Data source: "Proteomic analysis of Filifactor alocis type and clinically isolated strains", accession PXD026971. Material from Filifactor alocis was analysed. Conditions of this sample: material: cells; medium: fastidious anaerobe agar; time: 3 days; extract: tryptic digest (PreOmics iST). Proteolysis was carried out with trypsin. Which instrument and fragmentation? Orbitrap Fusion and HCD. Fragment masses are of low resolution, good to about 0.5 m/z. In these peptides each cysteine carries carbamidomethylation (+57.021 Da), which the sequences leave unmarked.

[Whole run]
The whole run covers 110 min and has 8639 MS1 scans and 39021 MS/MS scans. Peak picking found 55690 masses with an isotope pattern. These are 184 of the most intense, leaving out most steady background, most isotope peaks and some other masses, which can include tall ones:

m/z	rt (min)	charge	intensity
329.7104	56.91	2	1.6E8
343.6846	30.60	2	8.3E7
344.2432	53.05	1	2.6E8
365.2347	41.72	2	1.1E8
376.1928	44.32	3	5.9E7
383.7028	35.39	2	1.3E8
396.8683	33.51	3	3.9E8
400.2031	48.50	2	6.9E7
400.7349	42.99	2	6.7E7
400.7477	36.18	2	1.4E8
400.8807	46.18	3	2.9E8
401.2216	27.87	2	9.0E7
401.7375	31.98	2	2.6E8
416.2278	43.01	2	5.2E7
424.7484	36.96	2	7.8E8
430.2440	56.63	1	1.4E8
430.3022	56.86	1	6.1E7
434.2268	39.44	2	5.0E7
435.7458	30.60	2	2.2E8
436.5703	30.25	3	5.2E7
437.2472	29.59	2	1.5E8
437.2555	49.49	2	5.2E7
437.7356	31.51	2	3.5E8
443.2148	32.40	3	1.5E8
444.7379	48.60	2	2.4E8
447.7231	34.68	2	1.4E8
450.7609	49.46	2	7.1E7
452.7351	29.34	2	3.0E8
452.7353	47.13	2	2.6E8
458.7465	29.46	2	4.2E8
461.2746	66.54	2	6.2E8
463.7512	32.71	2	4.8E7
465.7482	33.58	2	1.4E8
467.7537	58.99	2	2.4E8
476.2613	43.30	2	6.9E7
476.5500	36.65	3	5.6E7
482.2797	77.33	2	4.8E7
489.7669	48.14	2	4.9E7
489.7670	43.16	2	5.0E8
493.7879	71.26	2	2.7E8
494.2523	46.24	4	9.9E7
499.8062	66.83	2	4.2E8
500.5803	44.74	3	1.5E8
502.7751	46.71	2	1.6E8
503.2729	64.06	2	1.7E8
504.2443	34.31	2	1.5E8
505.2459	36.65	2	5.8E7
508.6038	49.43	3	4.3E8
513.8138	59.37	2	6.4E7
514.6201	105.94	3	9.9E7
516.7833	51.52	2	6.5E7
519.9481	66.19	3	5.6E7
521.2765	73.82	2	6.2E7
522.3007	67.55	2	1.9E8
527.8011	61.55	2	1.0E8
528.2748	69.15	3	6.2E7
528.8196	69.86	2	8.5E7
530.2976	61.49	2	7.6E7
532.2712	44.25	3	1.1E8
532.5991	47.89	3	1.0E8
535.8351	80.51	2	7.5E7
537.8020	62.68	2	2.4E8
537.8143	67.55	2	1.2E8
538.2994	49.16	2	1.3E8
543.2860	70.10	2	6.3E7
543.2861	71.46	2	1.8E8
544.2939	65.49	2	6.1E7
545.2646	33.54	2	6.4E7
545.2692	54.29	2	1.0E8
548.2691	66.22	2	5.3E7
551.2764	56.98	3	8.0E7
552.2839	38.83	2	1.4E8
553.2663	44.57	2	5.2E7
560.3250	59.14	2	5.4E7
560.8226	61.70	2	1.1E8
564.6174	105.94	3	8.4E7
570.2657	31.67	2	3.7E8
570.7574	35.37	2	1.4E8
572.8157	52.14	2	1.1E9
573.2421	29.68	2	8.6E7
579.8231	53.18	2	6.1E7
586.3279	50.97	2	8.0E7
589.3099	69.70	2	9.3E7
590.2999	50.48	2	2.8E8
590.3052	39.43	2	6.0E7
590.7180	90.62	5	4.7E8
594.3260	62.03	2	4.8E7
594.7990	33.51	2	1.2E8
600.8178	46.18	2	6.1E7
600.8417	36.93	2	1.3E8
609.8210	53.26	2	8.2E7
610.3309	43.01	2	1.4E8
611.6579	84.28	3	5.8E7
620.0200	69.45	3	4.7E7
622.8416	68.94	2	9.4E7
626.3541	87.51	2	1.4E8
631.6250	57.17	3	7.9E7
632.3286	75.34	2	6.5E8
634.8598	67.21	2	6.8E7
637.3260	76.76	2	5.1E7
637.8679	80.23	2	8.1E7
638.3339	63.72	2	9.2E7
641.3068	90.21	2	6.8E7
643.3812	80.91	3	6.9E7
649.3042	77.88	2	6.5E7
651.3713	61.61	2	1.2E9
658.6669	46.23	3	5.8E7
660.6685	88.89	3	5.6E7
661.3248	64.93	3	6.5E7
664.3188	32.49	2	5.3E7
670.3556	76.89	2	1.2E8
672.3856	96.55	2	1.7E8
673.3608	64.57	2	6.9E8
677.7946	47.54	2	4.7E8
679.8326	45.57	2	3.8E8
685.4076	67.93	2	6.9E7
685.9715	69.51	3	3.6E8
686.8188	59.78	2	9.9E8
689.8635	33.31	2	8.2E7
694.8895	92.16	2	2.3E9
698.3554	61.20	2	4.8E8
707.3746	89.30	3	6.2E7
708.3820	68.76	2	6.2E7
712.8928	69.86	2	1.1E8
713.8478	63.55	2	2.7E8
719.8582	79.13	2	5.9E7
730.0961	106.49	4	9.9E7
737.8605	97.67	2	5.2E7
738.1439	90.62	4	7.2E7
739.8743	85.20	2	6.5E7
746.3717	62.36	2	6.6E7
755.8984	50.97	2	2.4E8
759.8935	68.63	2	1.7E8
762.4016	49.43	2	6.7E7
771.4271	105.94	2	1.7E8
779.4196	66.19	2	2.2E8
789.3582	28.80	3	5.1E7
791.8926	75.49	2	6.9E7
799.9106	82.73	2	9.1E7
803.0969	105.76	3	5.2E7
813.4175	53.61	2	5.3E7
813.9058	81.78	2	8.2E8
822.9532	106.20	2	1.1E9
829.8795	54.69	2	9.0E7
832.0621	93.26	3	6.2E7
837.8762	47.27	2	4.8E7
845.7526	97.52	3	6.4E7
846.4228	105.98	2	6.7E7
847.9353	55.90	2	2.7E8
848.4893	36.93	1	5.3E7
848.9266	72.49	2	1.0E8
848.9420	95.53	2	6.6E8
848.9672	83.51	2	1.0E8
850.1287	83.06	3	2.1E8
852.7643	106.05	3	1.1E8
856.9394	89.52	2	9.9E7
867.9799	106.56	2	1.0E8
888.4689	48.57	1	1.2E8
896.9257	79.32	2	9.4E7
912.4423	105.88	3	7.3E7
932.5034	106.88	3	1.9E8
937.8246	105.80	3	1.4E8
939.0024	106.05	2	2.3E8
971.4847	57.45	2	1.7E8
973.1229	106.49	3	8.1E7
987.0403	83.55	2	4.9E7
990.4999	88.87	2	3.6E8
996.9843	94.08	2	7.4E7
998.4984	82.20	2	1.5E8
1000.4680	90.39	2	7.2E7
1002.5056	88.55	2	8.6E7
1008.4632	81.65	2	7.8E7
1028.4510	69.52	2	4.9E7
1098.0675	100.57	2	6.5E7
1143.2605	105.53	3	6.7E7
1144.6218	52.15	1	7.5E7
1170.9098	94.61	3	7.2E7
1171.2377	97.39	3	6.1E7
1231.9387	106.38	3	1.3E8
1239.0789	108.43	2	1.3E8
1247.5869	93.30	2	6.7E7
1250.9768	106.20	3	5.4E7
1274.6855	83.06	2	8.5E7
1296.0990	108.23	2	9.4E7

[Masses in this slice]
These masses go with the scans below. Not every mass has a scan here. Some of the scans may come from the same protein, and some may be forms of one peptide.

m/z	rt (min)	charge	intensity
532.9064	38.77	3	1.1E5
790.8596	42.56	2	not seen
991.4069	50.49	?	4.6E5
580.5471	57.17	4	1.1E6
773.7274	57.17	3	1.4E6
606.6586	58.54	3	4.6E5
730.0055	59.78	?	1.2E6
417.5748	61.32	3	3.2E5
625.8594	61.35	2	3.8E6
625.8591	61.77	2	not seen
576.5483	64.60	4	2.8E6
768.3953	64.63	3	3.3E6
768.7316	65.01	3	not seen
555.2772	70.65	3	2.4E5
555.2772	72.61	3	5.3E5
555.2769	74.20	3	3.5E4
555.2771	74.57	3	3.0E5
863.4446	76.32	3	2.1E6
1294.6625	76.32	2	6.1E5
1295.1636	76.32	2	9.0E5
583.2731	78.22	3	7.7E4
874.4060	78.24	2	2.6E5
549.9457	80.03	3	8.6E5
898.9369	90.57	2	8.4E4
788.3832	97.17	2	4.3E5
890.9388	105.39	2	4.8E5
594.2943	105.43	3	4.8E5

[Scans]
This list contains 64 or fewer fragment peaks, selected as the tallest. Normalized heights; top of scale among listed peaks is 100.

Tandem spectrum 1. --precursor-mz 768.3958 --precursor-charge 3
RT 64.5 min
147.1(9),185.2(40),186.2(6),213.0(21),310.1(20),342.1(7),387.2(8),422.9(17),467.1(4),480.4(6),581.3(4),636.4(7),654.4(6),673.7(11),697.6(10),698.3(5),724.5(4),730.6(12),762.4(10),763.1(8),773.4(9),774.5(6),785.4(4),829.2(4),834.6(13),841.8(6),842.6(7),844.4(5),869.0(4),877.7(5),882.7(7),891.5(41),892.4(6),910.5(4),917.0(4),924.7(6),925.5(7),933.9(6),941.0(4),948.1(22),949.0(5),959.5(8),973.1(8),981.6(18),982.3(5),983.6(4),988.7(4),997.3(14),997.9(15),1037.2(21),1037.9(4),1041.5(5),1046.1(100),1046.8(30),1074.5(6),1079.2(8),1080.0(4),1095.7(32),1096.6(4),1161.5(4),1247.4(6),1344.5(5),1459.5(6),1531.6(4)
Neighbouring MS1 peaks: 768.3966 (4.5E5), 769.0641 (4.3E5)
Assignment: LVEIIRGEMTSDDAHNLVYK
Probability: 99%
Runners-up: n/a
Protein: 3-hydroxybutyryl-CoA dehydrogenase (HMPREF0389_00746, D6GPX3)
Labelled peaks:
| m/z | ion |
|---|---|
| 147.1 | y1 |
| 310.1 | y2 |
| 636.4 | y5 |
| 773.4 | y6 |
| 387.2 | y6^2 |
| 844.4 | y7 |
| 422.9 | y7^2 |
| 959.5 | y8 |
| 480.4 | y8^2 |
| 1074.5 | y9 |
| 1161.5 | y10 |
| 581.3 | y10^2 |
| 697.6 | y12^2 |
| 981.6 | y17^2 |
| 1046.1 | y18^2 |
| 1095.7 | y19^2 |
| 213.0 | b2 |
| 342.1 | b3 |
| 724.5 | b6 |
| 910.5 | b8 |
| 1041.5 | b9 |
| 1344.5 | b12 |
| 1459.5 | b13 |
| 730.6 | b13^2 |
| 834.6 | b15^2 |
| 891.5 | b16^2 |
| 948.1 | b17^2 |
| 997.9 | b18^2 |
| 1079.2 | b19^2 |
| 1037.2 | y18-H2O^2 |
| 185.2 | a2 |
| 774.5 | y6 iso1 |

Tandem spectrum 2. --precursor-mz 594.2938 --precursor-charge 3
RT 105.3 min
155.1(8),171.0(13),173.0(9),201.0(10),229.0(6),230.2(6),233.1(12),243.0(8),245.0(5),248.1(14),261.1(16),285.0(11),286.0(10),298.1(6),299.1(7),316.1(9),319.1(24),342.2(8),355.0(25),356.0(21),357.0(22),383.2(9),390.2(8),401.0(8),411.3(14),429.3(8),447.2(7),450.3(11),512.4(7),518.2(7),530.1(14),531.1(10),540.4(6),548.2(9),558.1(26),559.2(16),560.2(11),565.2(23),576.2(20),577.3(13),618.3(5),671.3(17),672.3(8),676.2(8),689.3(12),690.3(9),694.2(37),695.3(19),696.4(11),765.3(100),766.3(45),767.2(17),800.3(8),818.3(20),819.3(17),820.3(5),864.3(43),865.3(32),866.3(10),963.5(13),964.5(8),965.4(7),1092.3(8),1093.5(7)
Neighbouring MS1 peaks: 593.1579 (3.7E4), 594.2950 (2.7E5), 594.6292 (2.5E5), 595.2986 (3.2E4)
Assignment: EADLFIEVVAEDMATK
Probability: 99%
Runners-up: n/a
Protein: 3-hydroxybutyryl-CoA dehydrogenase (HMPREF0389_00746, D6GPX3)
Labelled peaks:
| m/z | ion |
|---|---|
| 248.1 | y2 |
| 319.1 | y3 |
| 450.3 | y4 |
| 565.2 | y5 |
| 694.2 | y6 |
| 765.3 | y7 |
| 383.2 | y7^2 |
| 864.3 | y8 |
| 963.5 | y9 |
| 1092.3 | y10 |
| 201.0 | b2 |
| 316.1 | b3 |
| 429.3 | b4 |
| 576.2 | b5 |
| 689.3 | b6 |
| 818.3 | b7 |
| 676.2 | y6-H2O |
| 298.1 | b3-H2O |
| 558.1 | b5-H2O |
| 671.3 | b6-H2O |
| 800.3 | b7-H2O |
| 173.0 | a2 |
| 548.2 | a5 or y5-NH3 |
| 672.3 | b6-H2O iso1 |
| 695.3 | y6 iso1 |
| 766.3 | y7 iso1 |
| 964.5 | y9 iso1 |

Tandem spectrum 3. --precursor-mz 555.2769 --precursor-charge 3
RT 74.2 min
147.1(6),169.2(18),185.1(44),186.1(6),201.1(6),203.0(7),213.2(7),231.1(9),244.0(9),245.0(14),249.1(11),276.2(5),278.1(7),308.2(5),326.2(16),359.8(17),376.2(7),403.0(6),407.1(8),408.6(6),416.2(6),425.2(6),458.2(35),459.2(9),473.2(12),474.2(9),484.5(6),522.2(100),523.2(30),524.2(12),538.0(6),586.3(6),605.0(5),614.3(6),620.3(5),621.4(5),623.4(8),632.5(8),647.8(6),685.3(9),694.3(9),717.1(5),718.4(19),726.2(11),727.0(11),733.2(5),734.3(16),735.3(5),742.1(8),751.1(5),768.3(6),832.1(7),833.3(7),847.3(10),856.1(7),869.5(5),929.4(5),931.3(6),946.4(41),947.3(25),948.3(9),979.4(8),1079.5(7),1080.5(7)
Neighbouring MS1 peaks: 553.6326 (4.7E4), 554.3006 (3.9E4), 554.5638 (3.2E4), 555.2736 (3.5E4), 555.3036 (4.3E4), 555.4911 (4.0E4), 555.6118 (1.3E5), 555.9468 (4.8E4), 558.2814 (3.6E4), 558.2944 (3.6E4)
Assignment: VIGMHFFNPVPM(ox)MK
Probability: 75%
Runners-up: VIGMHFFNPVPMM(ox)K 25%
The peaks do not settle the modification site.
Protein: 3-hydroxybutyryl-CoA dehydrogenase (HMPREF0389_00746, D6GPX3)
Labelled peaks, taking the likeliest candidate:
| m/z | ion |
|---|---|
| 147.1 | y1 |
| 278.1 | y2 |
| 425.2 | y3 |
| 522.2 | y4 |
| 718.4 | y6 |
| 359.8 | y6^2 |
| 979.4 | y8 |
| 632.5 | y10^2 |
| 726.2 | y12^2 |
| 213.2 | b2 |
| 685.3 | b6 |
| 946.4 | b8 |
| 620.3 | b11^2 |
| 407.1 | y3-H2O |
| 929.4 | b8-NH3 |
| 185.1 | a2 |
| 523.2 | y4 iso1 |
| 947.3 | b8 iso1 |

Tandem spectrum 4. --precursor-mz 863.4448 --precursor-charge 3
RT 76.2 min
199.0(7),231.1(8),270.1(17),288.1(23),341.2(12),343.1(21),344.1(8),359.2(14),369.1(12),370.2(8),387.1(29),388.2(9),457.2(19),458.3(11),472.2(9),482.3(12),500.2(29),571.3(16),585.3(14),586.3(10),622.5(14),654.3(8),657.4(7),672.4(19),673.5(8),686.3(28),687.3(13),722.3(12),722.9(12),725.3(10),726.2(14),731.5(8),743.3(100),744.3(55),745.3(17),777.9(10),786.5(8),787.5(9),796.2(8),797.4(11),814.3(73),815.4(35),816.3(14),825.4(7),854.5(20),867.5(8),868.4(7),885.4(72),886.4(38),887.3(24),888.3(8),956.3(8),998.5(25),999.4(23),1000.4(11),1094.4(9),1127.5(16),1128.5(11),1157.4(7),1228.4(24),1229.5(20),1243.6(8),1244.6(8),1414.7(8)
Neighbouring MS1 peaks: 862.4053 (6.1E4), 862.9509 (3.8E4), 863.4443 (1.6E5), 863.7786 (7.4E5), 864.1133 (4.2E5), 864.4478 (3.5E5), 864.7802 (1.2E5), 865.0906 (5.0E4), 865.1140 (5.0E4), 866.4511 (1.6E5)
Assignment: ESAVIATNTSSLSVTEIAAGTQNPAR
Probability: 99%
Runners-up: n/a
Protein: 3-hydroxybutyryl-CoA dehydrogenase (HMPREF0389_00746, D6GPX3)
Labelled peaks:
| m/z | ion |
|---|---|
| 343.1 | y3 |
| 457.2 | y4 |
| 585.3 | y5 |
| 686.3 | y6 |
| 743.3 | y7 |
| 814.3 | y8 |
| 885.4 | y9 |
| 998.5 | y10 |
| 1127.5 | y11 |
| 1228.4 | y12 |
| 1414.7 | y14 |
| 288.1 | b3 |
| 387.1 | b4 |
| 500.2 | b5 |
| 571.3 | b6 |
| 672.4 | b7 |
| 786.5 | b8 |
| 731.5 | b15^2 |
| 725.3 | y7-H2O |
| 726.2 | y7-NH3 |
| 867.5 | y9-H2O |
| 199.0 | b2-H2O |
| 270.1 | b3-H2O |
| 369.1 | b4-H2O |
| 482.3 | b5-H2O |
| 654.3 | b7-H2O |
| 956.3 | b10-H2O |
| 1157.4 | b12-NH3 |
| 1243.6 | b13-H2O |
| 722.3 | b15-H2O^2 |
| 472.2 | a5 |
| 796.2 | y8-H2O or b16^2 |
| 388.2 | b4 iso1 |
| 673.5 | b7 iso1 |
| 687.3 | y6 iso1 |
| 744.3 | y7 iso1 |
| 815.4 | y8 iso1 |
| 886.4 | y9 iso1 |
| 1128.5 | y11 iso1 |
| 1229.5 | y12 iso1 |

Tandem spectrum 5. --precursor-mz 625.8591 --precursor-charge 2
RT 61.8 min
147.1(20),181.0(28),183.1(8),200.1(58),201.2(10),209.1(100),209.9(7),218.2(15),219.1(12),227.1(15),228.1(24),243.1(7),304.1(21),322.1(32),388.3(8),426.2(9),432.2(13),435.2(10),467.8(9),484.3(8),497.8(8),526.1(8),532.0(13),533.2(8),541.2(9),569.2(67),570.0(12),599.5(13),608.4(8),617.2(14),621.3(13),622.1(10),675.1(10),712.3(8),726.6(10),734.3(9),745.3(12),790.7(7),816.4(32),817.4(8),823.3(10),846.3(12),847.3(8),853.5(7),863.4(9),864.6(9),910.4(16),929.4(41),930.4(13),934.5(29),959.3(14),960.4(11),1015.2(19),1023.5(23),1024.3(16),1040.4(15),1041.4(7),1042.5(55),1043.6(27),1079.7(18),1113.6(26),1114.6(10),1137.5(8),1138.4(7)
Assignment: HAIIADIEAVAK
Probability: 99%
Runners-up: n/a
Protein: 3-hydroxybutyryl-CoA dehydrogenase (HMPREF0389_00746, D6GPX3)
Labelled peaks:
| m/z | ion |
|---|---|
| 147.1 | y1 |
| 218.2 | y2 |
| 388.3 | y4 |
| 745.3 | y7 |
| 816.4 | y8 |
| 929.4 | y9 |
| 1042.5 | y10 |
| 1113.6 | y11 |
| 209.1 | b2 |
| 322.1 | b3 |
| 435.2 | b4 |
| 621.3 | b6 |
| 734.3 | b7 |
| 863.4 | b8 |
| 432.2 | b8^2 |
| 934.5 | b9 |
| 467.8 | b9^2 |
| 200.1 | y2-H2O |
| 304.1 | b3-H2O |
| 181.0 | a2 |
| 817.4 | y8 iso1 |
| 930.4 | y9 iso1 |
| 1043.6 | y10 iso1 |
| 1114.6 | y11 iso1 |

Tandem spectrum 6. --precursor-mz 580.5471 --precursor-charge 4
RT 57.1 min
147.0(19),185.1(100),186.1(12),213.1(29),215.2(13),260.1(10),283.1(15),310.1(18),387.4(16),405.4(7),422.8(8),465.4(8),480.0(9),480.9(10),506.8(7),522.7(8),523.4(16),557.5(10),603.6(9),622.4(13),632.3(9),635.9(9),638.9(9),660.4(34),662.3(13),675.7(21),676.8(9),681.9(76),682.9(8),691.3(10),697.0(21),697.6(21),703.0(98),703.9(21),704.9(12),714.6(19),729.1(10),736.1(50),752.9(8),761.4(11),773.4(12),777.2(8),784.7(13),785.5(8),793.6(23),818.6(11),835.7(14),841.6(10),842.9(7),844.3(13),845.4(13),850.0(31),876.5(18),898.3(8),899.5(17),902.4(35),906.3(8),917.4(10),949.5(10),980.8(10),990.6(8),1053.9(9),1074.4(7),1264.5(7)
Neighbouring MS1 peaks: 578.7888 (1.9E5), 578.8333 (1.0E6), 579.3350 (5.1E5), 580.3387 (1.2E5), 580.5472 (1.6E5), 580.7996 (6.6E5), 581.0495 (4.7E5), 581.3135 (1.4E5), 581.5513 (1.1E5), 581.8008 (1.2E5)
Compared with scan 1, the neutral mass is about 15.99 Da heavier. Shared peaks include scan 1's b2, y1, y2, y6, y6^2, y7, y7^2 and y9. Shifted by that mass, divided by the ion's charge: scan 1's b15^2 to 842.9, b16^2 to 899.5, y18^2 to 1053.9.
Assignment: LVEIIRGEM(ox)TSDDAHNLVYK
Probability: 99%
Runners-up: n/a
Protein: 3-hydroxybutyryl-CoA dehydrogenase (HMPREF0389_00746, D6GPX3)
Labelled peaks:
| m/z | ion |
|---|---|
| 147.0 | y1 |
| 310.1 | y2 |
| 773.4 | y6 |
| 387.4 | y6^2 |
| 844.3 | y7 |
| 422.8 | y7^2 |
| 1074.4 | y9 |
| 876.5 | y15^2 |
| 622.4 | y16^3 |
| 660.4 | y17^3 |
| 1053.9 | y18^2 |
| 703.0 | y18^3 |
| 736.1 | y19^3 |
| 213.1 | b2 |
| 842.9 | b15^2 |
| 899.5 | b16^2 |
| 185.1 | a2 |

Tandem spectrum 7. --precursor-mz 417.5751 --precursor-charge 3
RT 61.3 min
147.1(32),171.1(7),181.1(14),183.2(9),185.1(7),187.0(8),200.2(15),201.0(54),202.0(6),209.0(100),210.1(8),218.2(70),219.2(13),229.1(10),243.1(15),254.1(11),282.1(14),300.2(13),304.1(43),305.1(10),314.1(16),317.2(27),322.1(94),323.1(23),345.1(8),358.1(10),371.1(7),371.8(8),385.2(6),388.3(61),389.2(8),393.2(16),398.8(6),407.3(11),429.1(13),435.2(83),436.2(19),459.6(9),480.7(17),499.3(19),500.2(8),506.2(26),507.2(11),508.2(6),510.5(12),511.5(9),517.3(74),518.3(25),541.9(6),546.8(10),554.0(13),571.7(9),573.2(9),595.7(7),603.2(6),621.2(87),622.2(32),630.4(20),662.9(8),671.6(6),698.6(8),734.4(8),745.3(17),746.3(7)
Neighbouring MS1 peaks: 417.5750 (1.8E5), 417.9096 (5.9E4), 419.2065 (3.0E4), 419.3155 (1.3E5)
Same neutral mass as scan 5, in a different charge state and at about the same time. Shared peaks include scan 5's b3, b4, b6, b7, y1, y2, y4 and y7.
Assignment: HAIIADIEAVAK
Probability: 99%
Runners-up: n/a
Protein: 3-hydroxybutyryl-CoA dehydrogenase (HMPREF0389_00746, D6GPX3)
Labelled peaks:
| m/z | ion |
|---|---|
| 147.1 | y1 |
| 218.2 | y2 |
| 317.2 | y3 |
| 388.3 | y4 |
| 517.3 | y5 |
| 630.4 | y6 |
| 745.3 | y7 |
| 209.0 | b2 |
| 322.1 | b3 |
| 435.2 | b4 |
| 506.2 | b5 |
| 621.2 | b6 |
| 734.4 | b7 |
| 300.2 | y3-NH3 |
| 499.3 | y5-H2O |
| 304.1 | b3-H2O |
| 603.2 | b6-H2O |
| 181.1 | a2 |
| 407.3 | a4 |
| 389.2 | y4 iso1 |
| 436.2 | b4 iso1 |
| 507.2 | b5 iso1 |
| 518.3 | y5 iso1 |
| 622.2 | b6 iso1 |
| 746.3 | y7 iso1 |

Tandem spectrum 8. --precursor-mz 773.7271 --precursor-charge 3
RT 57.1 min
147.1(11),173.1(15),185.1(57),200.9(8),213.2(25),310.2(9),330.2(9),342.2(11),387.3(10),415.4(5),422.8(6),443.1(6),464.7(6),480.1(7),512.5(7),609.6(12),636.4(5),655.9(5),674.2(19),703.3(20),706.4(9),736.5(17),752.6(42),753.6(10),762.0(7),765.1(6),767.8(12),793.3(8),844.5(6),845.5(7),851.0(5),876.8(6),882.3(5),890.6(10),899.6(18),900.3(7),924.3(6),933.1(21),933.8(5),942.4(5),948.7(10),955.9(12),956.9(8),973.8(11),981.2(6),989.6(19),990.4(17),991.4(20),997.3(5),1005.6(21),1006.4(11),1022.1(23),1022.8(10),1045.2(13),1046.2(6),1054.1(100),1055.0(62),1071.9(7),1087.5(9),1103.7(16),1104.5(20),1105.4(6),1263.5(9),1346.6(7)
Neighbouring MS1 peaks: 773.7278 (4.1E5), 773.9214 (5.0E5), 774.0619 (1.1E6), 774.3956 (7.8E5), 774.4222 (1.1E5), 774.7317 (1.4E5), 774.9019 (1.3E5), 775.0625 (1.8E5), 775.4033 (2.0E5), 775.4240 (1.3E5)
The same neutral mass as scan 6, at another charge and at about the same time. The peaks in common include scan 6's b16^2, y1, y2, y6^2, y7, y7^2, y18^2 and y18^3.
Assignment: LVEIIRGEM(ox)TSDDAHNLVYK
Probability: 99%
Runners-up: n/a
Protein: 3-hydroxybutyryl-CoA dehydrogenase (HMPREF0389_00746, D6GPX3)
Labelled peaks:
| m/z | ion |
|---|---|
| 147.1 | y1 |
| 310.2 | y2 |
| 636.4 | y5 |
| 387.3 | y6^2 |
| 844.5 | y7 |
| 422.8 | y7^2 |
| 933.1 | y16^2 |
| 989.6 | y17^2 |
| 1054.1 | y18^2 |
| 703.3 | y18^3 |
| 1103.7 | y19^2 |
| 213.2 | b2 |
| 342.2 | b3 |
| 899.6 | b16^2 |
| 955.9 | b17^2 |
| 1005.6 | b18^2 |
| 1087.5 | b19^2 |
| 942.4 | y8-NH3 |
| 1045.2 | y18-H2O^2 |
| 706.4 | b6-H2O |
| 765.1 | b14-H2O^2 |
| 890.6 | b16-H2O^2 |
| 185.1 | a2 |
| 767.8 | p-H2O^3 |

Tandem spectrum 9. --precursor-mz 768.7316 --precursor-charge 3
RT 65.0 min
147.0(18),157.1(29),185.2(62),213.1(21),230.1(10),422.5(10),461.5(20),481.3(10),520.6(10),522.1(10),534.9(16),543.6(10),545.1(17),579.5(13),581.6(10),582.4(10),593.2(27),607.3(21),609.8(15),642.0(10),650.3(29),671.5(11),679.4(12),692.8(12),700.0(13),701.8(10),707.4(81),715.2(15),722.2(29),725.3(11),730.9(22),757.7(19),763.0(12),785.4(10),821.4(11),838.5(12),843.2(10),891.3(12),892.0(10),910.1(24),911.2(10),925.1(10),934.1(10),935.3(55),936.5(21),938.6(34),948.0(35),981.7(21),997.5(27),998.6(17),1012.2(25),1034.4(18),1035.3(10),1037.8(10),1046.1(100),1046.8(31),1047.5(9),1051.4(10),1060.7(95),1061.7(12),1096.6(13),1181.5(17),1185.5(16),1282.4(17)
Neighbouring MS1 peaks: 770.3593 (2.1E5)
Assignment: LVEIIRGEMTSDDAHNLVYK selected as M+1
Probability: 98%
Runners-up: n/a
Protein: 3-hydroxybutyryl-CoA dehydrogenase (HMPREF0389_00746, D6GPX3)
Labelled peaks:
| m/z | ion |
|---|---|
| 147.0 | y1 |
| 522.1 | y4 |
| 581.6 | y10^2 |
| 579.5 | y15^3 |
| 925.1 | y16^2 |
| 981.7 | y17^2 |
| 1046.1 | y18^2 |
| 213.1 | b2 |
| 891.3 | b16^2 |
| 948.0 | b17^2 |
| 997.5 | b18^2 |
| 707.4 | b6-NH3 |
| 185.2 | a2 |

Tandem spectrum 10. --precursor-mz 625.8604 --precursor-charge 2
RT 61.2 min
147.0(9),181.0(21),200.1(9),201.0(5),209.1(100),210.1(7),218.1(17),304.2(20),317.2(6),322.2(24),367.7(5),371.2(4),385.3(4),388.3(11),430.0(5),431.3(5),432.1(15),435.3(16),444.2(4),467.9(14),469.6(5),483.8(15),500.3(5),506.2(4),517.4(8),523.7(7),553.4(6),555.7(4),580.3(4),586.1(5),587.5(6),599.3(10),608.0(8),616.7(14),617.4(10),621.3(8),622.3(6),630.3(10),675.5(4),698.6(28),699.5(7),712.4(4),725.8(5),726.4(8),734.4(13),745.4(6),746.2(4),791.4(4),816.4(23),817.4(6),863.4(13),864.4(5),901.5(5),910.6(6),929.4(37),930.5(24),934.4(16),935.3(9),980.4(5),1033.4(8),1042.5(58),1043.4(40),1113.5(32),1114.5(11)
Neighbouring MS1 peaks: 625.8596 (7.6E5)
The same precursor as scan 5. Recurring here: that scan's y1, y2, y4, y7, y8, y9, y10 and y11.
Assignment: HAIIADIEAVAK
Probability: 99%
Runners-up: n/a
Protein: 3-hydroxybutyryl-CoA dehydrogenase (HMPREF0389_00746, D6GPX3)
Labelled peaks:
| m/z | ion |
|---|---|
| 147.0 | y1 |
| 218.1 | y2 |
| 317.2 | y3 |
| 388.3 | y4 |
| 630.3 | y6 |
| 745.4 | y7 |
| 816.4 | y8 |
| 929.4 | y9 |
| 1042.5 | y10 |
| 1113.5 | y11 |
| 209.1 | b2 |
| 322.2 | b3 |
| 435.3 | b4 |
| 506.2 | b5 |
| 621.3 | b6 |
| 734.4 | b7 |
| 863.4 | b8 |
| 934.4 | b9 |
| 467.9 | b9^2 |
| 1033.4 | b10 |
| 200.1 | y2-H2O |
| 371.2 | y4-NH3 |
| 500.3 | y5-NH3 |
| 304.2 | b3-H2O |
| 181.0 | a2 |
| 616.7 | p-H2O^2 |
| 817.4 | y8 iso1 |
| 864.4 | b8 iso1 |
| 930.5 | y9 iso1 |
| 935.3 | b9 iso1 |
| 1043.4 | y10 iso1 |
| 1114.5 | y11 iso1 |

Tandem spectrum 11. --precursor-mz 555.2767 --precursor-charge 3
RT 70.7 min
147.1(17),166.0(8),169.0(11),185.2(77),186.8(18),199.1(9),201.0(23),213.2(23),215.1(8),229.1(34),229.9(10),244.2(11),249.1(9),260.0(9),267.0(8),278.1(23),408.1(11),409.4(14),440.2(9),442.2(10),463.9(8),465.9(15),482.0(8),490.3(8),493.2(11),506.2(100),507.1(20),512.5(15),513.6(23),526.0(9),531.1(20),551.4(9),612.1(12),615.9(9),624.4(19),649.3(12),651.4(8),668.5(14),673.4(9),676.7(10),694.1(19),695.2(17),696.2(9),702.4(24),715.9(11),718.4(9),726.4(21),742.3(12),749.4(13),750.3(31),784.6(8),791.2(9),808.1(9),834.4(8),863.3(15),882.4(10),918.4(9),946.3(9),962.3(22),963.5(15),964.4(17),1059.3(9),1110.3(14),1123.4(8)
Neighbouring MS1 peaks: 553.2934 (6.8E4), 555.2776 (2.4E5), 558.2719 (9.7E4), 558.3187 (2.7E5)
Assignment: VIGM(ox)HFFNPVPMMK
Probability: 99%
Runners-up: n/a
Protein: 3-hydroxybutyryl-CoA dehydrogenase (HMPREF0389_00746, D6GPX3)
Labelled peaks:
| m/z | ion |
|---|---|
| 147.1 | y1 |
| 278.1 | y2 |
| 506.2 | y4 |
| 702.4 | y6 |
| 624.4 | y10^2 |
| 726.4 | y12^2 |
| 213.2 | b2 |
| 962.3 | b8 |
| 482.0 | b8^2 |
| 694.1 | b12^2 |
| 750.3 | b13-H2O^2 |
| 185.2 | a2 |
| 507.1 | y4 iso1 |

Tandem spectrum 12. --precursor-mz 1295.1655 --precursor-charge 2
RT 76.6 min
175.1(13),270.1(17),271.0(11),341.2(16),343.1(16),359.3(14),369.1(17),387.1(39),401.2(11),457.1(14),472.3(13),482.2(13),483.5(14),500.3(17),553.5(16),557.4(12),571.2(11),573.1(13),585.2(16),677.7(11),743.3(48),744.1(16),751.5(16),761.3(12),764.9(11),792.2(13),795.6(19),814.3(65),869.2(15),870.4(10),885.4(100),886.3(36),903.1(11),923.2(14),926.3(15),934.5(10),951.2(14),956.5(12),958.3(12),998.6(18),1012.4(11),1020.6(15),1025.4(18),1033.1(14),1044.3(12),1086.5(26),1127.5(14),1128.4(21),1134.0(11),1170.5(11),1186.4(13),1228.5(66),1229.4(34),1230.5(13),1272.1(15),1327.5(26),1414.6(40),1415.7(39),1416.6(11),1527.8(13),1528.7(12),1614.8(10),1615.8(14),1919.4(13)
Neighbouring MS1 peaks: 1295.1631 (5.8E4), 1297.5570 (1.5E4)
Assignment: ESAVIATNTSSLSVTEIAAGTQNPAR selected as M+1
Probability: 99%
Runners-up: n/a
Protein: 3-hydroxybutyryl-CoA dehydrogenase (HMPREF0389_00746, D6GPX3)
Labelled peaks:
| m/z | ion |
|---|---|
| 175.1 | y1 |
| 343.1 | y3 |
| 457.1 | y4 |
| 585.2 | y5 |
| 743.3 | y7 |
| 814.3 | y8 |
| 885.4 | y9 |
| 998.6 | y10 |
| 1127.5 | y11 |
| 1228.5 | y12 |
| 1327.5 | y13 |
| 1414.6 | y14 |
| 1527.8 | y15 |
| 1614.8 | y16 |
| 387.1 | b4 |
| 500.3 | b5 |
| 571.2 | b6 |
| 270.1 | b3-H2O |
| 369.1 | b4-H2O |
| 482.2 | b5-H2O |
| 472.3 | a5 |
| 744.1 | y7 iso1 |
| 886.3 | y9 iso1 |
| 1229.4 | y12 iso1 |
| 1415.7 | y14 iso1 |
| 1528.7 | y15 iso1 |

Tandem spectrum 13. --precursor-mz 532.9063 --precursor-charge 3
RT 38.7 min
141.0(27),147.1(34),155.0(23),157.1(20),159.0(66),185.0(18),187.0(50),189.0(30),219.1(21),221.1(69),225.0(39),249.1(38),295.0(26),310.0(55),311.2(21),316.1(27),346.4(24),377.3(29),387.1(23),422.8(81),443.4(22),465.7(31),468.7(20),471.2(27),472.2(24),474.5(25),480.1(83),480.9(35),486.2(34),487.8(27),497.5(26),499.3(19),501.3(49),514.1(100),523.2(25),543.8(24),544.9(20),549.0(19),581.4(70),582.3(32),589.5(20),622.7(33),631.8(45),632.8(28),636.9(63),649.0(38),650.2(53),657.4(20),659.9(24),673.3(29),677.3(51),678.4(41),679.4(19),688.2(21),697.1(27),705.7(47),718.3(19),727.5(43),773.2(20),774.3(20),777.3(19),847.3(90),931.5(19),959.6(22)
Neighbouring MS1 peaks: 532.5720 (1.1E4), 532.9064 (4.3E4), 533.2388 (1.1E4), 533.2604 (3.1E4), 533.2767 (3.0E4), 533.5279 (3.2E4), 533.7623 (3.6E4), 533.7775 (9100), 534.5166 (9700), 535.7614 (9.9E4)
Assignment: GEM(ox)TSDDAHNLVYK selected as M+1
Probability: 99%
Runners-up: n/a
Protein: 3-hydroxybutyryl-CoA dehydrogenase (HMPREF0389_00746, D6GPX3)
Labelled peaks:
| m/z | ion |
|---|---|
| 147.1 | y1 |
| 310.0 | y2 |
| 773.2 | y6 |
| 422.8 | y7^2 |
| 480.1 | y8^2 |
| 581.4 | y10^2 |
| 631.8 | y11^2 |
| 705.7 | y12^2 |
| 187.0 | b2 |
| 159.0 | a2 |

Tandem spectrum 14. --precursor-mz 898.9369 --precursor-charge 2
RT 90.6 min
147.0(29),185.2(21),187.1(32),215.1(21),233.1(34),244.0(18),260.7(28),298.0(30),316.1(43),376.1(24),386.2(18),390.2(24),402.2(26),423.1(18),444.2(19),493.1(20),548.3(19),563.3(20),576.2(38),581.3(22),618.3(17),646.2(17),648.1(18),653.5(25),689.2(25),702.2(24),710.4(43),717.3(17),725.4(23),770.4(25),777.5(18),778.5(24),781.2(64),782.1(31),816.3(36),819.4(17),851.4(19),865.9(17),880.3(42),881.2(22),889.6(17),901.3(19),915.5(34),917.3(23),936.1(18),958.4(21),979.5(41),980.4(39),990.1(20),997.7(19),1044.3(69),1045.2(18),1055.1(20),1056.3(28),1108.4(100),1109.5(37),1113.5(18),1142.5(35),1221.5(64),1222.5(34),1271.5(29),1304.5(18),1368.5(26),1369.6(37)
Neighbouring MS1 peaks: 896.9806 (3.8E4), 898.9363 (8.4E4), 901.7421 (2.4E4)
Against scan 2, this peptide measures about 16.00 Da heavier. Shared peaks include scan 2's b3, b5 and b6. Moved by the same mass: scan 2's y5 to 581.3, y6 to 710.4, y7 to 781.2, y8 to 880.3, y9 to 979.5.
Assignment: EADLFIEVVAEDM(ox)ATK
Probability: 99%
Runners-up: n/a
Protein: 3-hydroxybutyryl-CoA dehydrogenase (HMPREF0389_00746, D6GPX3)
Labelled peaks:
| m/z | ion |
|---|---|
| 147.0 | y1 |
| 581.3 | y5 |
| 710.4 | y6 |
| 781.2 | y7 |
| 880.3 | y8 |
| 979.5 | y9 |
| 1108.4 | y10 |
| 1221.5 | y11 |
| 1368.5 | y12 |
| 316.1 | b3 |
| 576.2 | b5 |
| 689.2 | b6 |
| 917.3 | b8 |
| 298.0 | b3-H2O |
| 782.1 | y7 iso1 |
| 881.2 | y8 iso1 |
| 1109.5 | y10 iso1 |
| 1222.5 | y11 iso1 |

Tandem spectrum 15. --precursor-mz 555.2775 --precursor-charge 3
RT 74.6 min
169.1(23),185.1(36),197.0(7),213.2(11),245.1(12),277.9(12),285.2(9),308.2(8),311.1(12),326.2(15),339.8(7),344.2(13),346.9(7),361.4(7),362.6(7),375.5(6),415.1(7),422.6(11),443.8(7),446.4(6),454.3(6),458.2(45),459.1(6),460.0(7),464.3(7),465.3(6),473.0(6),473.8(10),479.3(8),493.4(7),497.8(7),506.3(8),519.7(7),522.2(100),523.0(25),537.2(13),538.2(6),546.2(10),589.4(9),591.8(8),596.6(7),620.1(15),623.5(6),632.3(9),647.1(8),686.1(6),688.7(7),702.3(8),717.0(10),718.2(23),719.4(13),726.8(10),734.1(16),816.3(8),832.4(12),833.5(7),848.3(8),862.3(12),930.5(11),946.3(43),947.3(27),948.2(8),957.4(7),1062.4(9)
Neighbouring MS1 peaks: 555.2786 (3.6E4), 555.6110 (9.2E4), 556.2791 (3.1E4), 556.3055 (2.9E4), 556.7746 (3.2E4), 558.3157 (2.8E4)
The same precursor as scan 11, but 4 min later. A modification may sit on another residue here, which would move the fragments between the two sites. The peaks in common include scan 11's b2, y2 and y12^2.
Assignment: VIGMHFFNPVPM(ox)MK
Probability: 55%
Runners-up: VIGMHFFNPVPMM(ox)K 40%
The peaks do not settle the modification site.
Protein: 3-hydroxybutyryl-CoA dehydrogenase (HMPREF0389_00746, D6GPX3)
Labelled peaks, taking the likeliest candidate:
| m/z | ion |
|---|---|
| 277.9 | y2 |
| 522.2 | y4 |
| 311.1 | y5^2 |
| 718.2 | y6 |
| 632.3 | y10^2 |
| 726.8 | y12^2 |
| 213.2 | b2 |
| 946.3 | b8 |
| 473.8 | b8^2 |
| 620.1 | b11^2 |
| 185.1 | a2 |
| 832.4 | y7 or b7 |
| 523.0 | y4 iso1 |
| 719.4 | y6 iso1 |
| 947.3 | b8 iso1 |

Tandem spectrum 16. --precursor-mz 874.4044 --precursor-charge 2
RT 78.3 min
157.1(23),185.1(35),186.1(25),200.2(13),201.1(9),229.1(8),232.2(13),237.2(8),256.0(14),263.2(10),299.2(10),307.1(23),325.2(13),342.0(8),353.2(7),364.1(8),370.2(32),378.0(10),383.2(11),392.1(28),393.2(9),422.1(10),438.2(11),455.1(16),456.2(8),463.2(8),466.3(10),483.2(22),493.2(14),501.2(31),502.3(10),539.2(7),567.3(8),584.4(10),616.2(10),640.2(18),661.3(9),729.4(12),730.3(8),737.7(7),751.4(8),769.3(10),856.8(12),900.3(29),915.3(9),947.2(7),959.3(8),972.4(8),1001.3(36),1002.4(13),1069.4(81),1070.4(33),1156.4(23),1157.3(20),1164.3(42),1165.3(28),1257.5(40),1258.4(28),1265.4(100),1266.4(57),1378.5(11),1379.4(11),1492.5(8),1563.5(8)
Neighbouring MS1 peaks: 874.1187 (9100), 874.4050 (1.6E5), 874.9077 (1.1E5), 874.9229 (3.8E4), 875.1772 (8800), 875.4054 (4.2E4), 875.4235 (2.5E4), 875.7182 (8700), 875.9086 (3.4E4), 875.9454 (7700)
Assignment: ALANITYTMEFADCK
Probability: 99%
Runners-up: n/a
Protein: 3-hydroxybutyryl-CoA dehydrogenase (HMPREF0389_00746, D6GPX3)
Labelled peaks:
| m/z | ion |
|---|---|
| 307.1 | y2 |
| 422.1 | y3 |
| 493.2 | y4 |
| 640.2 | y5 |
| 769.3 | y6 |
| 900.3 | y7 |
| 1001.3 | y8 |
| 501.2 | y8^2 |
| 1164.3 | y9 |
| 1265.4 | y10 |
| 1378.5 | y11 |
| 1492.5 | y12 |
| 1563.5 | y13 |
| 185.1 | b2 |
| 256.0 | b3 |
| 370.2 | b4 |
| 483.2 | b5 |
| 737.7 | y12-H2O^2 |
| 353.2 | b4-NH3 |
| 466.3 | b5-NH3 |
| 567.3 | b6-NH3 |
| 729.4 | b7-H2O |
| 157.1 | a2 |
| 342.0 | a4 |
| 1002.4 | y8 iso1 |
| 1165.3 | y9 iso1 |
| 1266.4 | y10 iso1 |
| 1379.4 | y11 iso1 |

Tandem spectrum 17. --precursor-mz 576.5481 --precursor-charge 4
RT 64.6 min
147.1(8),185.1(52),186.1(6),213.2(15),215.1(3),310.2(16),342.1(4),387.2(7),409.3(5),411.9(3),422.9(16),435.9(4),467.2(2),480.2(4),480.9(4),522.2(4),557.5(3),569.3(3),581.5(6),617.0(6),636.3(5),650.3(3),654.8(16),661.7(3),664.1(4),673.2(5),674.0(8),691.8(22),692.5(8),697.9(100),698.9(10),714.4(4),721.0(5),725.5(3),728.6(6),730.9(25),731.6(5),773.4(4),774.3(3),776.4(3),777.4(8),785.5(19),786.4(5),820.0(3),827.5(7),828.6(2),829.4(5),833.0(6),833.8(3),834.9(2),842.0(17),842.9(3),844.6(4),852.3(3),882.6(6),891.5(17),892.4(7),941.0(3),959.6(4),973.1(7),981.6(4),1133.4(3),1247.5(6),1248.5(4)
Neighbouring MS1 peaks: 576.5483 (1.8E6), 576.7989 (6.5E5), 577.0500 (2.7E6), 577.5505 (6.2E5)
The same neutral mass as scan 1, in a different charge state and at about the same time. Shared peaks include that scan's y2, y5, y6, y7, y7^2, y8, y10^2 and y17^2.
Assignment: LVEIIRGEMTSDDAHNLVYK
Probability: 99%
Runners-up: n/a
Protein: 3-hydroxybutyryl-CoA dehydrogenase (HMPREF0389_00746, D6GPX3)
Labelled peaks:
| m/z | ion |
|---|---|
| 147.1 | y1 |
| 310.2 | y2 |
| 409.3 | y3 |
| 636.3 | y5 |
| 773.4 | y6 |
| 844.6 | y7 |
| 422.9 | y7^2 |
| 959.6 | y8 |
| 581.5 | y10^2 |
| 981.6 | y17^2 |
| 654.8 | y17^3 |
| 213.2 | b2 |
| 342.1 | b3 |
| 891.5 | b16^2 |
| 691.8 | y18-H2O^3 |
| 185.1 | a2 |

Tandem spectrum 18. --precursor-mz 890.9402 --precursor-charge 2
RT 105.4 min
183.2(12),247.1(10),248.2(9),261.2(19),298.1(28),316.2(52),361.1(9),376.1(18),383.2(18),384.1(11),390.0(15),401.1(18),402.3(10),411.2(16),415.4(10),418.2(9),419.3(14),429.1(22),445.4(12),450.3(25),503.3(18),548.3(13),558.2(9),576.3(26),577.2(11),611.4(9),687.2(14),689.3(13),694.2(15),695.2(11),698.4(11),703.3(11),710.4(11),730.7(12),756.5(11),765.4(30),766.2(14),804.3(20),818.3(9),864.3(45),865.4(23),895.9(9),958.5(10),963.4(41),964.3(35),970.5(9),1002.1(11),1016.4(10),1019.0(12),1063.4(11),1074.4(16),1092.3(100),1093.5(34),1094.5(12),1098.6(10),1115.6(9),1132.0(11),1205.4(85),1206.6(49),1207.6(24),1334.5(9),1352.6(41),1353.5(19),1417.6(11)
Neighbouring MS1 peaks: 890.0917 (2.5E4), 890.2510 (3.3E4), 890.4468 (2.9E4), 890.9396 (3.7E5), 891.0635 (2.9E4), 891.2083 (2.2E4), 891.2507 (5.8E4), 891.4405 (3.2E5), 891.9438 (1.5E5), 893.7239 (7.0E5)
The same neutral mass as scan 2, at another charge and at about the same time. The peaks in common include scan 2's b6, b7, y4, y6, y7, y8, y9 and y10.
Assignment: EADLFIEVVAEDMATK
Probability: 99%
Runners-up: n/a
Protein: 3-hydroxybutyryl-CoA dehydrogenase (HMPREF0389_00746, D6GPX3)
Labelled peaks:
| m/z | ion |
|---|---|
| 450.3 | y4 |
| 694.2 | y6 |
| 765.4 | y7 |
| 864.3 | y8 |
| 963.4 | y9 |
| 1092.3 | y10 |
| 1205.4 | y11 |
| 1352.6 | y12 |
| 316.2 | b3 |
| 429.1 | b4 |
| 576.3 | b5 |
| 689.3 | b6 |
| 818.3 | b7 |
| 1016.4 | b9 |
| 1334.5 | y12-H2O |
| 298.1 | b3-H2O |
| 411.2 | b4-H2O |
| 558.2 | b5-H2O |
| 401.1 | a4 |
| 548.3 | a5 or y5-NH3 |
| 577.2 | b5 iso1 |
| 766.2 | y7 iso1 |
| 865.4 | y8 iso1 |
| 1206.6 | y11 iso1 |
| 1353.5 | y12 iso1 |

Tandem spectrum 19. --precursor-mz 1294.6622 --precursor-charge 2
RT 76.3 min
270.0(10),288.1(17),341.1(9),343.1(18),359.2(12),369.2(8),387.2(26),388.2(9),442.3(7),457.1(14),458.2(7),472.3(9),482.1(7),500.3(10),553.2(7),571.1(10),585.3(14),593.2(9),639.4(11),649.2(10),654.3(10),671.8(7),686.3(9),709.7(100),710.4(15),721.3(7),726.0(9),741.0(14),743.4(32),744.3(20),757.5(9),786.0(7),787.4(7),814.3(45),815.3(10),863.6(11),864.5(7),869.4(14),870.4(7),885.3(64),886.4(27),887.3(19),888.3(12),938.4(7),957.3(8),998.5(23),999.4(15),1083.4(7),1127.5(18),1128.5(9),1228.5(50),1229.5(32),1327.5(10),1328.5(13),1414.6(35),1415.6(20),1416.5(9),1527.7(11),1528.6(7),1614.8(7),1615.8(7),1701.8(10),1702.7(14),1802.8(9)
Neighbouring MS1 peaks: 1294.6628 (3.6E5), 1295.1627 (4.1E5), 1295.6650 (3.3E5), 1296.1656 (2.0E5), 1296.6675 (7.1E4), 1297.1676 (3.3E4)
The same neutral mass as scan 4, in a different charge state and at about the same time. The peaks in common include that scan's y6, y7, y8, y9, y10, y11, y12 and y14.
Assignment: ESAVIATNTSSLSVTEIAAGTQNPAR
Probability: 99%
Runners-up: n/a
Protein: 3-hydroxybutyryl-CoA dehydrogenase (HMPREF0389_00746, D6GPX3)
Labelled peaks:
| m/z | ion |
|---|---|
| 343.1 | y3 |
| 457.1 | y4 |
| 585.3 | y5 |
| 686.3 | y6 |
| 743.4 | y7 |
| 814.3 | y8 |
| 885.3 | y9 |
| 998.5 | y10 |
| 1127.5 | y11 |
| 1228.5 | y12 |
| 1327.5 | y13 |
| 1414.6 | y14 |
| 1527.7 | y15 |
| 1614.8 | y16 |
| 1701.8 | y17 |
| 1802.8 | y18 |
| 288.1 | b3 |
| 387.2 | b4 |
| 500.3 | b5 |
| 571.1 | b6 |
| 270.0 | b3-H2O |
| 369.2 | b4-H2O |
| 482.1 | b5-H2O |
| 553.2 | b6-H2O |
| 654.3 | b7-H2O |
| 869.4 | b9-H2O |
| 957.3 | b10-NH3 |
| 359.2 | a4 |
| 472.3 | a5 |
| 388.2 | b4 iso1 |
| 744.3 | y7 iso1 |
| 815.3 | y8 iso1 |
| 886.4 | y9 iso1 |
| 999.4 | y10 iso1 |
| 1128.5 | y11 iso1 |
| 1229.5 | y12 iso1 |
| 1415.6 | y14 iso1 |
| 1528.6 | y15 iso1 |
| 1615.8 | y16 iso1 |

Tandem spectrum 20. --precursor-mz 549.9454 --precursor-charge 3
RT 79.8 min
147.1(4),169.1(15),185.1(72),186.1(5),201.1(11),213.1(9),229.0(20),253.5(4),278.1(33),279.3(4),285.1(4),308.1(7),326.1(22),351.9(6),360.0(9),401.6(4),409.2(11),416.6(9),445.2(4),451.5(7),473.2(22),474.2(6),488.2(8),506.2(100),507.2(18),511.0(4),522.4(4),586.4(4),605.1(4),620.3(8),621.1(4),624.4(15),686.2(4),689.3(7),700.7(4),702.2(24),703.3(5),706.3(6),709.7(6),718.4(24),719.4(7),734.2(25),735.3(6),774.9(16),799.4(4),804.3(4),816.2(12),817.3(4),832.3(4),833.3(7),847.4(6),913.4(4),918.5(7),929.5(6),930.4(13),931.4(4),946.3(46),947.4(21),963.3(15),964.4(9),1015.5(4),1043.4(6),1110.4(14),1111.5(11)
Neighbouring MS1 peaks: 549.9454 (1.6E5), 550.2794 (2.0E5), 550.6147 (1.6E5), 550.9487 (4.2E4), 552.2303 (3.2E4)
Relative to scan 11, the neutral mass is about 15.99 Da lighter. Shared peaks include scan 11's b2, y1, y2, y4, y6 and y10^2. Moved by the same mass, divided by the ion's charge: that scan's b8 to 946.3, y12^2 to 718.4.
Assignment: VIGMHFFNPVPMMK
Probability: 99%
Runners-up: n/a
Protein: 3-hydroxybutyryl-CoA dehydrogenase (HMPREF0389_00746, D6GPX3)
Labelled peaks:
| m/z | ion |
|---|---|
| 147.1 | y1 |
| 278.1 | y2 |
| 409.2 | y3 |
| 506.2 | y4 |
| 253.5 | y4^2 |
| 605.1 | y5 |
| 702.2 | y6 |
| 816.2 | y7 |
| 963.3 | y8 |
| 1110.4 | y9 |
| 624.4 | y10^2 |
| 718.4 | y12^2 |
| 774.9 | y13^2 |
| 213.1 | b2 |
| 201.1 | b4^2 |
| 832.3 | b7 |
| 946.3 | b8 |
| 1043.4 | b9 |
| 522.4 | b9^2 |
| 620.3 | b11^2 |
| 488.2 | y4-H2O |
| 185.1 | a2 |
| 416.6 | b7^2 or y10^3 |
| 507.2 | y4 iso1 |
| 703.3 | y6 iso1 |
| 817.3 | y7 iso1 |
| 947.4 | b8 iso1 |
| 964.4 | y8 iso1 |
| 1111.5 | y9 iso1 |

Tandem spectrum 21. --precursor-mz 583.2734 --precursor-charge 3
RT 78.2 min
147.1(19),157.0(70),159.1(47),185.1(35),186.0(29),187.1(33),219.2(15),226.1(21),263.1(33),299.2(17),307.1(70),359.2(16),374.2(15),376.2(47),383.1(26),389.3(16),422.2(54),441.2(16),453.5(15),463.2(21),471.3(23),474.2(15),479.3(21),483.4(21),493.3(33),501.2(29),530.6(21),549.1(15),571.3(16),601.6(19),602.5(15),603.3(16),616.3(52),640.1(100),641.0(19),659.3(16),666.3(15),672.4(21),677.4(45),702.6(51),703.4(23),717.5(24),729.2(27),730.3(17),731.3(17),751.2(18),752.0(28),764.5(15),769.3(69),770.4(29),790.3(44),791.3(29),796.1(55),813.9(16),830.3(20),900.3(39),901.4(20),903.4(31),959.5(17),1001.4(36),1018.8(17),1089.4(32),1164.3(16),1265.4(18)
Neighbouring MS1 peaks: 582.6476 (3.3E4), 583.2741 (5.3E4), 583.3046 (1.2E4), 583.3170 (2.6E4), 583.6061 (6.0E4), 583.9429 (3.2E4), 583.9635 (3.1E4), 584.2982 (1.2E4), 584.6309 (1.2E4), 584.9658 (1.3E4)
The same neutral mass as scan 16, in a different charge state and at about the same time. Recurring here: scan 16's y4, y5, y6, y7, y8, y8^2, y9 and y10.
Assignment: ALANITYTMEFADCK
Probability: 99%
Runners-up: n/a
Protein: 3-hydroxybutyryl-CoA dehydrogenase (HMPREF0389_00746, D6GPX3)
Labelled peaks:
| m/z | ion |
|---|---|
| 147.1 | y1 |
| 307.1 | y2 |
| 422.2 | y3 |
| 493.3 | y4 |
| 640.1 | y5 |
| 769.3 | y6 |
| 900.3 | y7 |
| 1001.4 | y8 |
| 501.2 | y8^2 |
| 1164.3 | y9 |
| 1265.4 | y10 |
| 185.1 | b2 |
| 483.4 | b5 |
| 374.2 | b7^2 |
| 751.2 | y6-H2O |
| 157.0 | a2 |
| 641.0 | y5 iso1 |
| 770.4 | y6 iso1 |
| 901.4 | y7 iso1 |

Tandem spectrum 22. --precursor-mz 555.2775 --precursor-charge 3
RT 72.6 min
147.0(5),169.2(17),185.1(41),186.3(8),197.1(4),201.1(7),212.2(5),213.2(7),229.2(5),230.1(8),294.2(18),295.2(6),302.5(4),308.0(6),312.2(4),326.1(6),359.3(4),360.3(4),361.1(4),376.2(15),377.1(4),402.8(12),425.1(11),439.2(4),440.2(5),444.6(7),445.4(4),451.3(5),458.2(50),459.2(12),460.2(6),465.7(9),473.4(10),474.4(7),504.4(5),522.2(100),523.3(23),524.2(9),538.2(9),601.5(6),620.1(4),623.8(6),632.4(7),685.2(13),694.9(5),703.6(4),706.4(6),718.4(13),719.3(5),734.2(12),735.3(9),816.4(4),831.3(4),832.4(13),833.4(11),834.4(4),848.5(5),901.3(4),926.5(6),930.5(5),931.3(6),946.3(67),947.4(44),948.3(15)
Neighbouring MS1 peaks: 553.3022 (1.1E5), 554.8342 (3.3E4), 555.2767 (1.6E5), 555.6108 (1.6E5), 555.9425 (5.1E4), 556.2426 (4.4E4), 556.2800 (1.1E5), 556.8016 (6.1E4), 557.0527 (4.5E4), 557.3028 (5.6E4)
Relative to scan 20, the neutral mass is about 16.00 Da heavier. Shared peaks include scan 20's b2, b8 and y1. Moved by the same mass, divided by the ion's charge: scan 20's y2 to 294.2, y3 to 425.1, y4 to 522.2, y6 to 718.4, y10^2 to 632.4.
Assignment: VIGMHFFNPVPMM(ox)K
Probability: 90%
Runners-up: VIGMHFFNPVPM(ox)MK 5%
The peaks do not settle the modification site.
Protein: 3-hydroxybutyryl-CoA dehydrogenase (HMPREF0389_00746, D6GPX3)
Labelled peaks, taking the likeliest candidate:
| m/z | ion |
|---|---|
| 147.0 | y1 |
| 294.2 | y2 |
| 425.1 | y3 |
| 522.2 | y4 |
| 718.4 | y6 |
| 632.4 | y10^2 |
| 213.2 | b2 |
| 538.2 | b5 |
| 685.2 | b6 |
| 946.3 | b8 |
| 185.1 | a2 |
| 832.4 | y7 or b7 |
| 523.3 | y4 iso1 |
| 719.3 | y6 iso1 |
| 947.4 | b8 iso1 |

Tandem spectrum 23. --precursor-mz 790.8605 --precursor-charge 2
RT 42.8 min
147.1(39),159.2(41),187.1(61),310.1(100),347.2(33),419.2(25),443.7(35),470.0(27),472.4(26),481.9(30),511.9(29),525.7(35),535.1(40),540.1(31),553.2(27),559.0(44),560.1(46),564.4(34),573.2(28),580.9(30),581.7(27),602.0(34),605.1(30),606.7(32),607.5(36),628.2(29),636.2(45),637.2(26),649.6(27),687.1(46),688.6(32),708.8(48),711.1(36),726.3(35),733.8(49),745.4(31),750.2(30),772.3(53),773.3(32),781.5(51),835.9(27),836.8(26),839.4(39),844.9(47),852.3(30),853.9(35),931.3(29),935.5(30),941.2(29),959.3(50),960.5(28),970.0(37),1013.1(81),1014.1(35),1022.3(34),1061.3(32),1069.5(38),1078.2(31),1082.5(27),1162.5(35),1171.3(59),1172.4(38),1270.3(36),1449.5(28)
Assignment: GEMTSDDAHNLVYK selected as M+1
Probability: 99%
Runners-up: n/a
Protein: 3-hydroxybutyryl-CoA dehydrogenase (HMPREF0389_00746, D6GPX3)
Labelled peaks:
| m/z | ion |
|---|---|
| 147.1 | y1 |
| 310.1 | y2 |
| 636.2 | y5 |
| 959.3 | y8 |
| 187.1 | b2 |
| 419.2 | b4 |
| 1171.3 | b11 |
| 1270.3 | b12 |
| 781.5 | p-H2O^2 |
| 960.5 | y8 iso1 |
| 1172.4 | b11 iso1 |

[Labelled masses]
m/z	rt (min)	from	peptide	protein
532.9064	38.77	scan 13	GEM(ox)TSDDAHNLVYK selected as M+1	3-hydroxybutyryl-CoA dehydrogenase (D6GPX3)
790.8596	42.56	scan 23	GEMTSDDAHNLVYK selected as M+1	3-hydroxybutyryl-CoA dehydrogenase (D6GPX3)
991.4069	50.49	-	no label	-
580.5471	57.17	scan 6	LVEIIRGEM(ox)TSDDAHNLVYK	3-hydroxybutyryl-CoA dehydrogenase (D6GPX3)
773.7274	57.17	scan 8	LVEIIRGEM(ox)TSDDAHNLVYK	3-hydroxybutyryl-CoA dehydrogenase (D6GPX3)
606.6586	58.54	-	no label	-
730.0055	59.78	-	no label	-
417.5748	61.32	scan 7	HAIIADIEAVAK	3-hydroxybutyryl-CoA dehydrogenase (D6GPX3)
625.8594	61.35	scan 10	HAIIADIEAVAK	3-hydroxybutyryl-CoA dehydrogenase (D6GPX3)
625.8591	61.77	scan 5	HAIIADIEAVAK	3-hydroxybutyryl-CoA dehydrogenase (D6GPX3)
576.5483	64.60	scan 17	LVEIIRGEMTSDDAHNLVYK	3-hydroxybutyryl-CoA dehydrogenase (D6GPX3)
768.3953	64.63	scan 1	LVEIIRGEMTSDDAHNLVYK	3-hydroxybutyryl-CoA dehydrogenase (D6GPX3)
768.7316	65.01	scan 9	LVEIIRGEMTSDDAHNLVYK selected as M+1	3-hydroxybutyryl-CoA dehydrogenase (D6GPX3)
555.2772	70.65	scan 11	VIGM(ox)HFFNPVPMMK	3-hydroxybutyryl-CoA dehydrogenase (D6GPX3)
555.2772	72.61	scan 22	VIGMHFFNPVPMM(ox)K (site uncertain)	3-hydroxybutyryl-CoA dehydrogenase (D6GPX3)
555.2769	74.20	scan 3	VIGMHFFNPVPM(ox)MK (site uncertain)	3-hydroxybutyryl-CoA dehydrogenase (D6GPX3)
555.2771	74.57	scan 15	VIGMHFFNPVPM(ox)MK (site uncertain)	3-hydroxybutyryl-CoA dehydrogenase (D6GPX3)
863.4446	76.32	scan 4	ESAVIATNTSSLSVTEIAAGTQNPAR	3-hydroxybutyryl-CoA dehydrogenase (D6GPX3)
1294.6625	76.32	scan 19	ESAVIATNTSSLSVTEIAAGTQNPAR	3-hydroxybutyryl-CoA dehydrogenase (D6GPX3)
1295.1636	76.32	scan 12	ESAVIATNTSSLSVTEIAAGTQNPAR selected as M+1	3-hydroxybutyryl-CoA dehydrogenase (D6GPX3)
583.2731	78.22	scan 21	ALANITYTMEFADCK	3-hydroxybutyryl-CoA dehydrogenase (D6GPX3)
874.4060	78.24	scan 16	ALANITYTMEFADCK	3-hydroxybutyryl-CoA dehydrogenase (D6GPX3)
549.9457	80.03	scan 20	VIGMHFFNPVPMMK	3-hydroxybutyryl-CoA dehydrogenase (D6GPX3)
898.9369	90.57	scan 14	EADLFIEVVAEDM(ox)ATK	3-hydroxybutyryl-CoA dehydrogenase (D6GPX3)
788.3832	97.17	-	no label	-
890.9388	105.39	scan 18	EADLFIEVVAEDMATK	3-hydroxybutyryl-CoA dehydrogenase (D6GPX3)
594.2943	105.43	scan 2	EADLFIEVVAEDMATK	3-hydroxybutyryl-CoA dehydrogenase (D6GPX3)

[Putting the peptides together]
- Scans 1, 2, 3, 4, 5, 6, 7, 8, 9, 10, 11, 12, 13, 14, 15, 16, 17, 18, 19, 20, 21, 22 and 23: 7 peptides of 3-hydroxybutyryl-CoA dehydrogenase (HMPREF0389_00746, D6GPX3). These scans cover residues 64-166 of its 280 residues.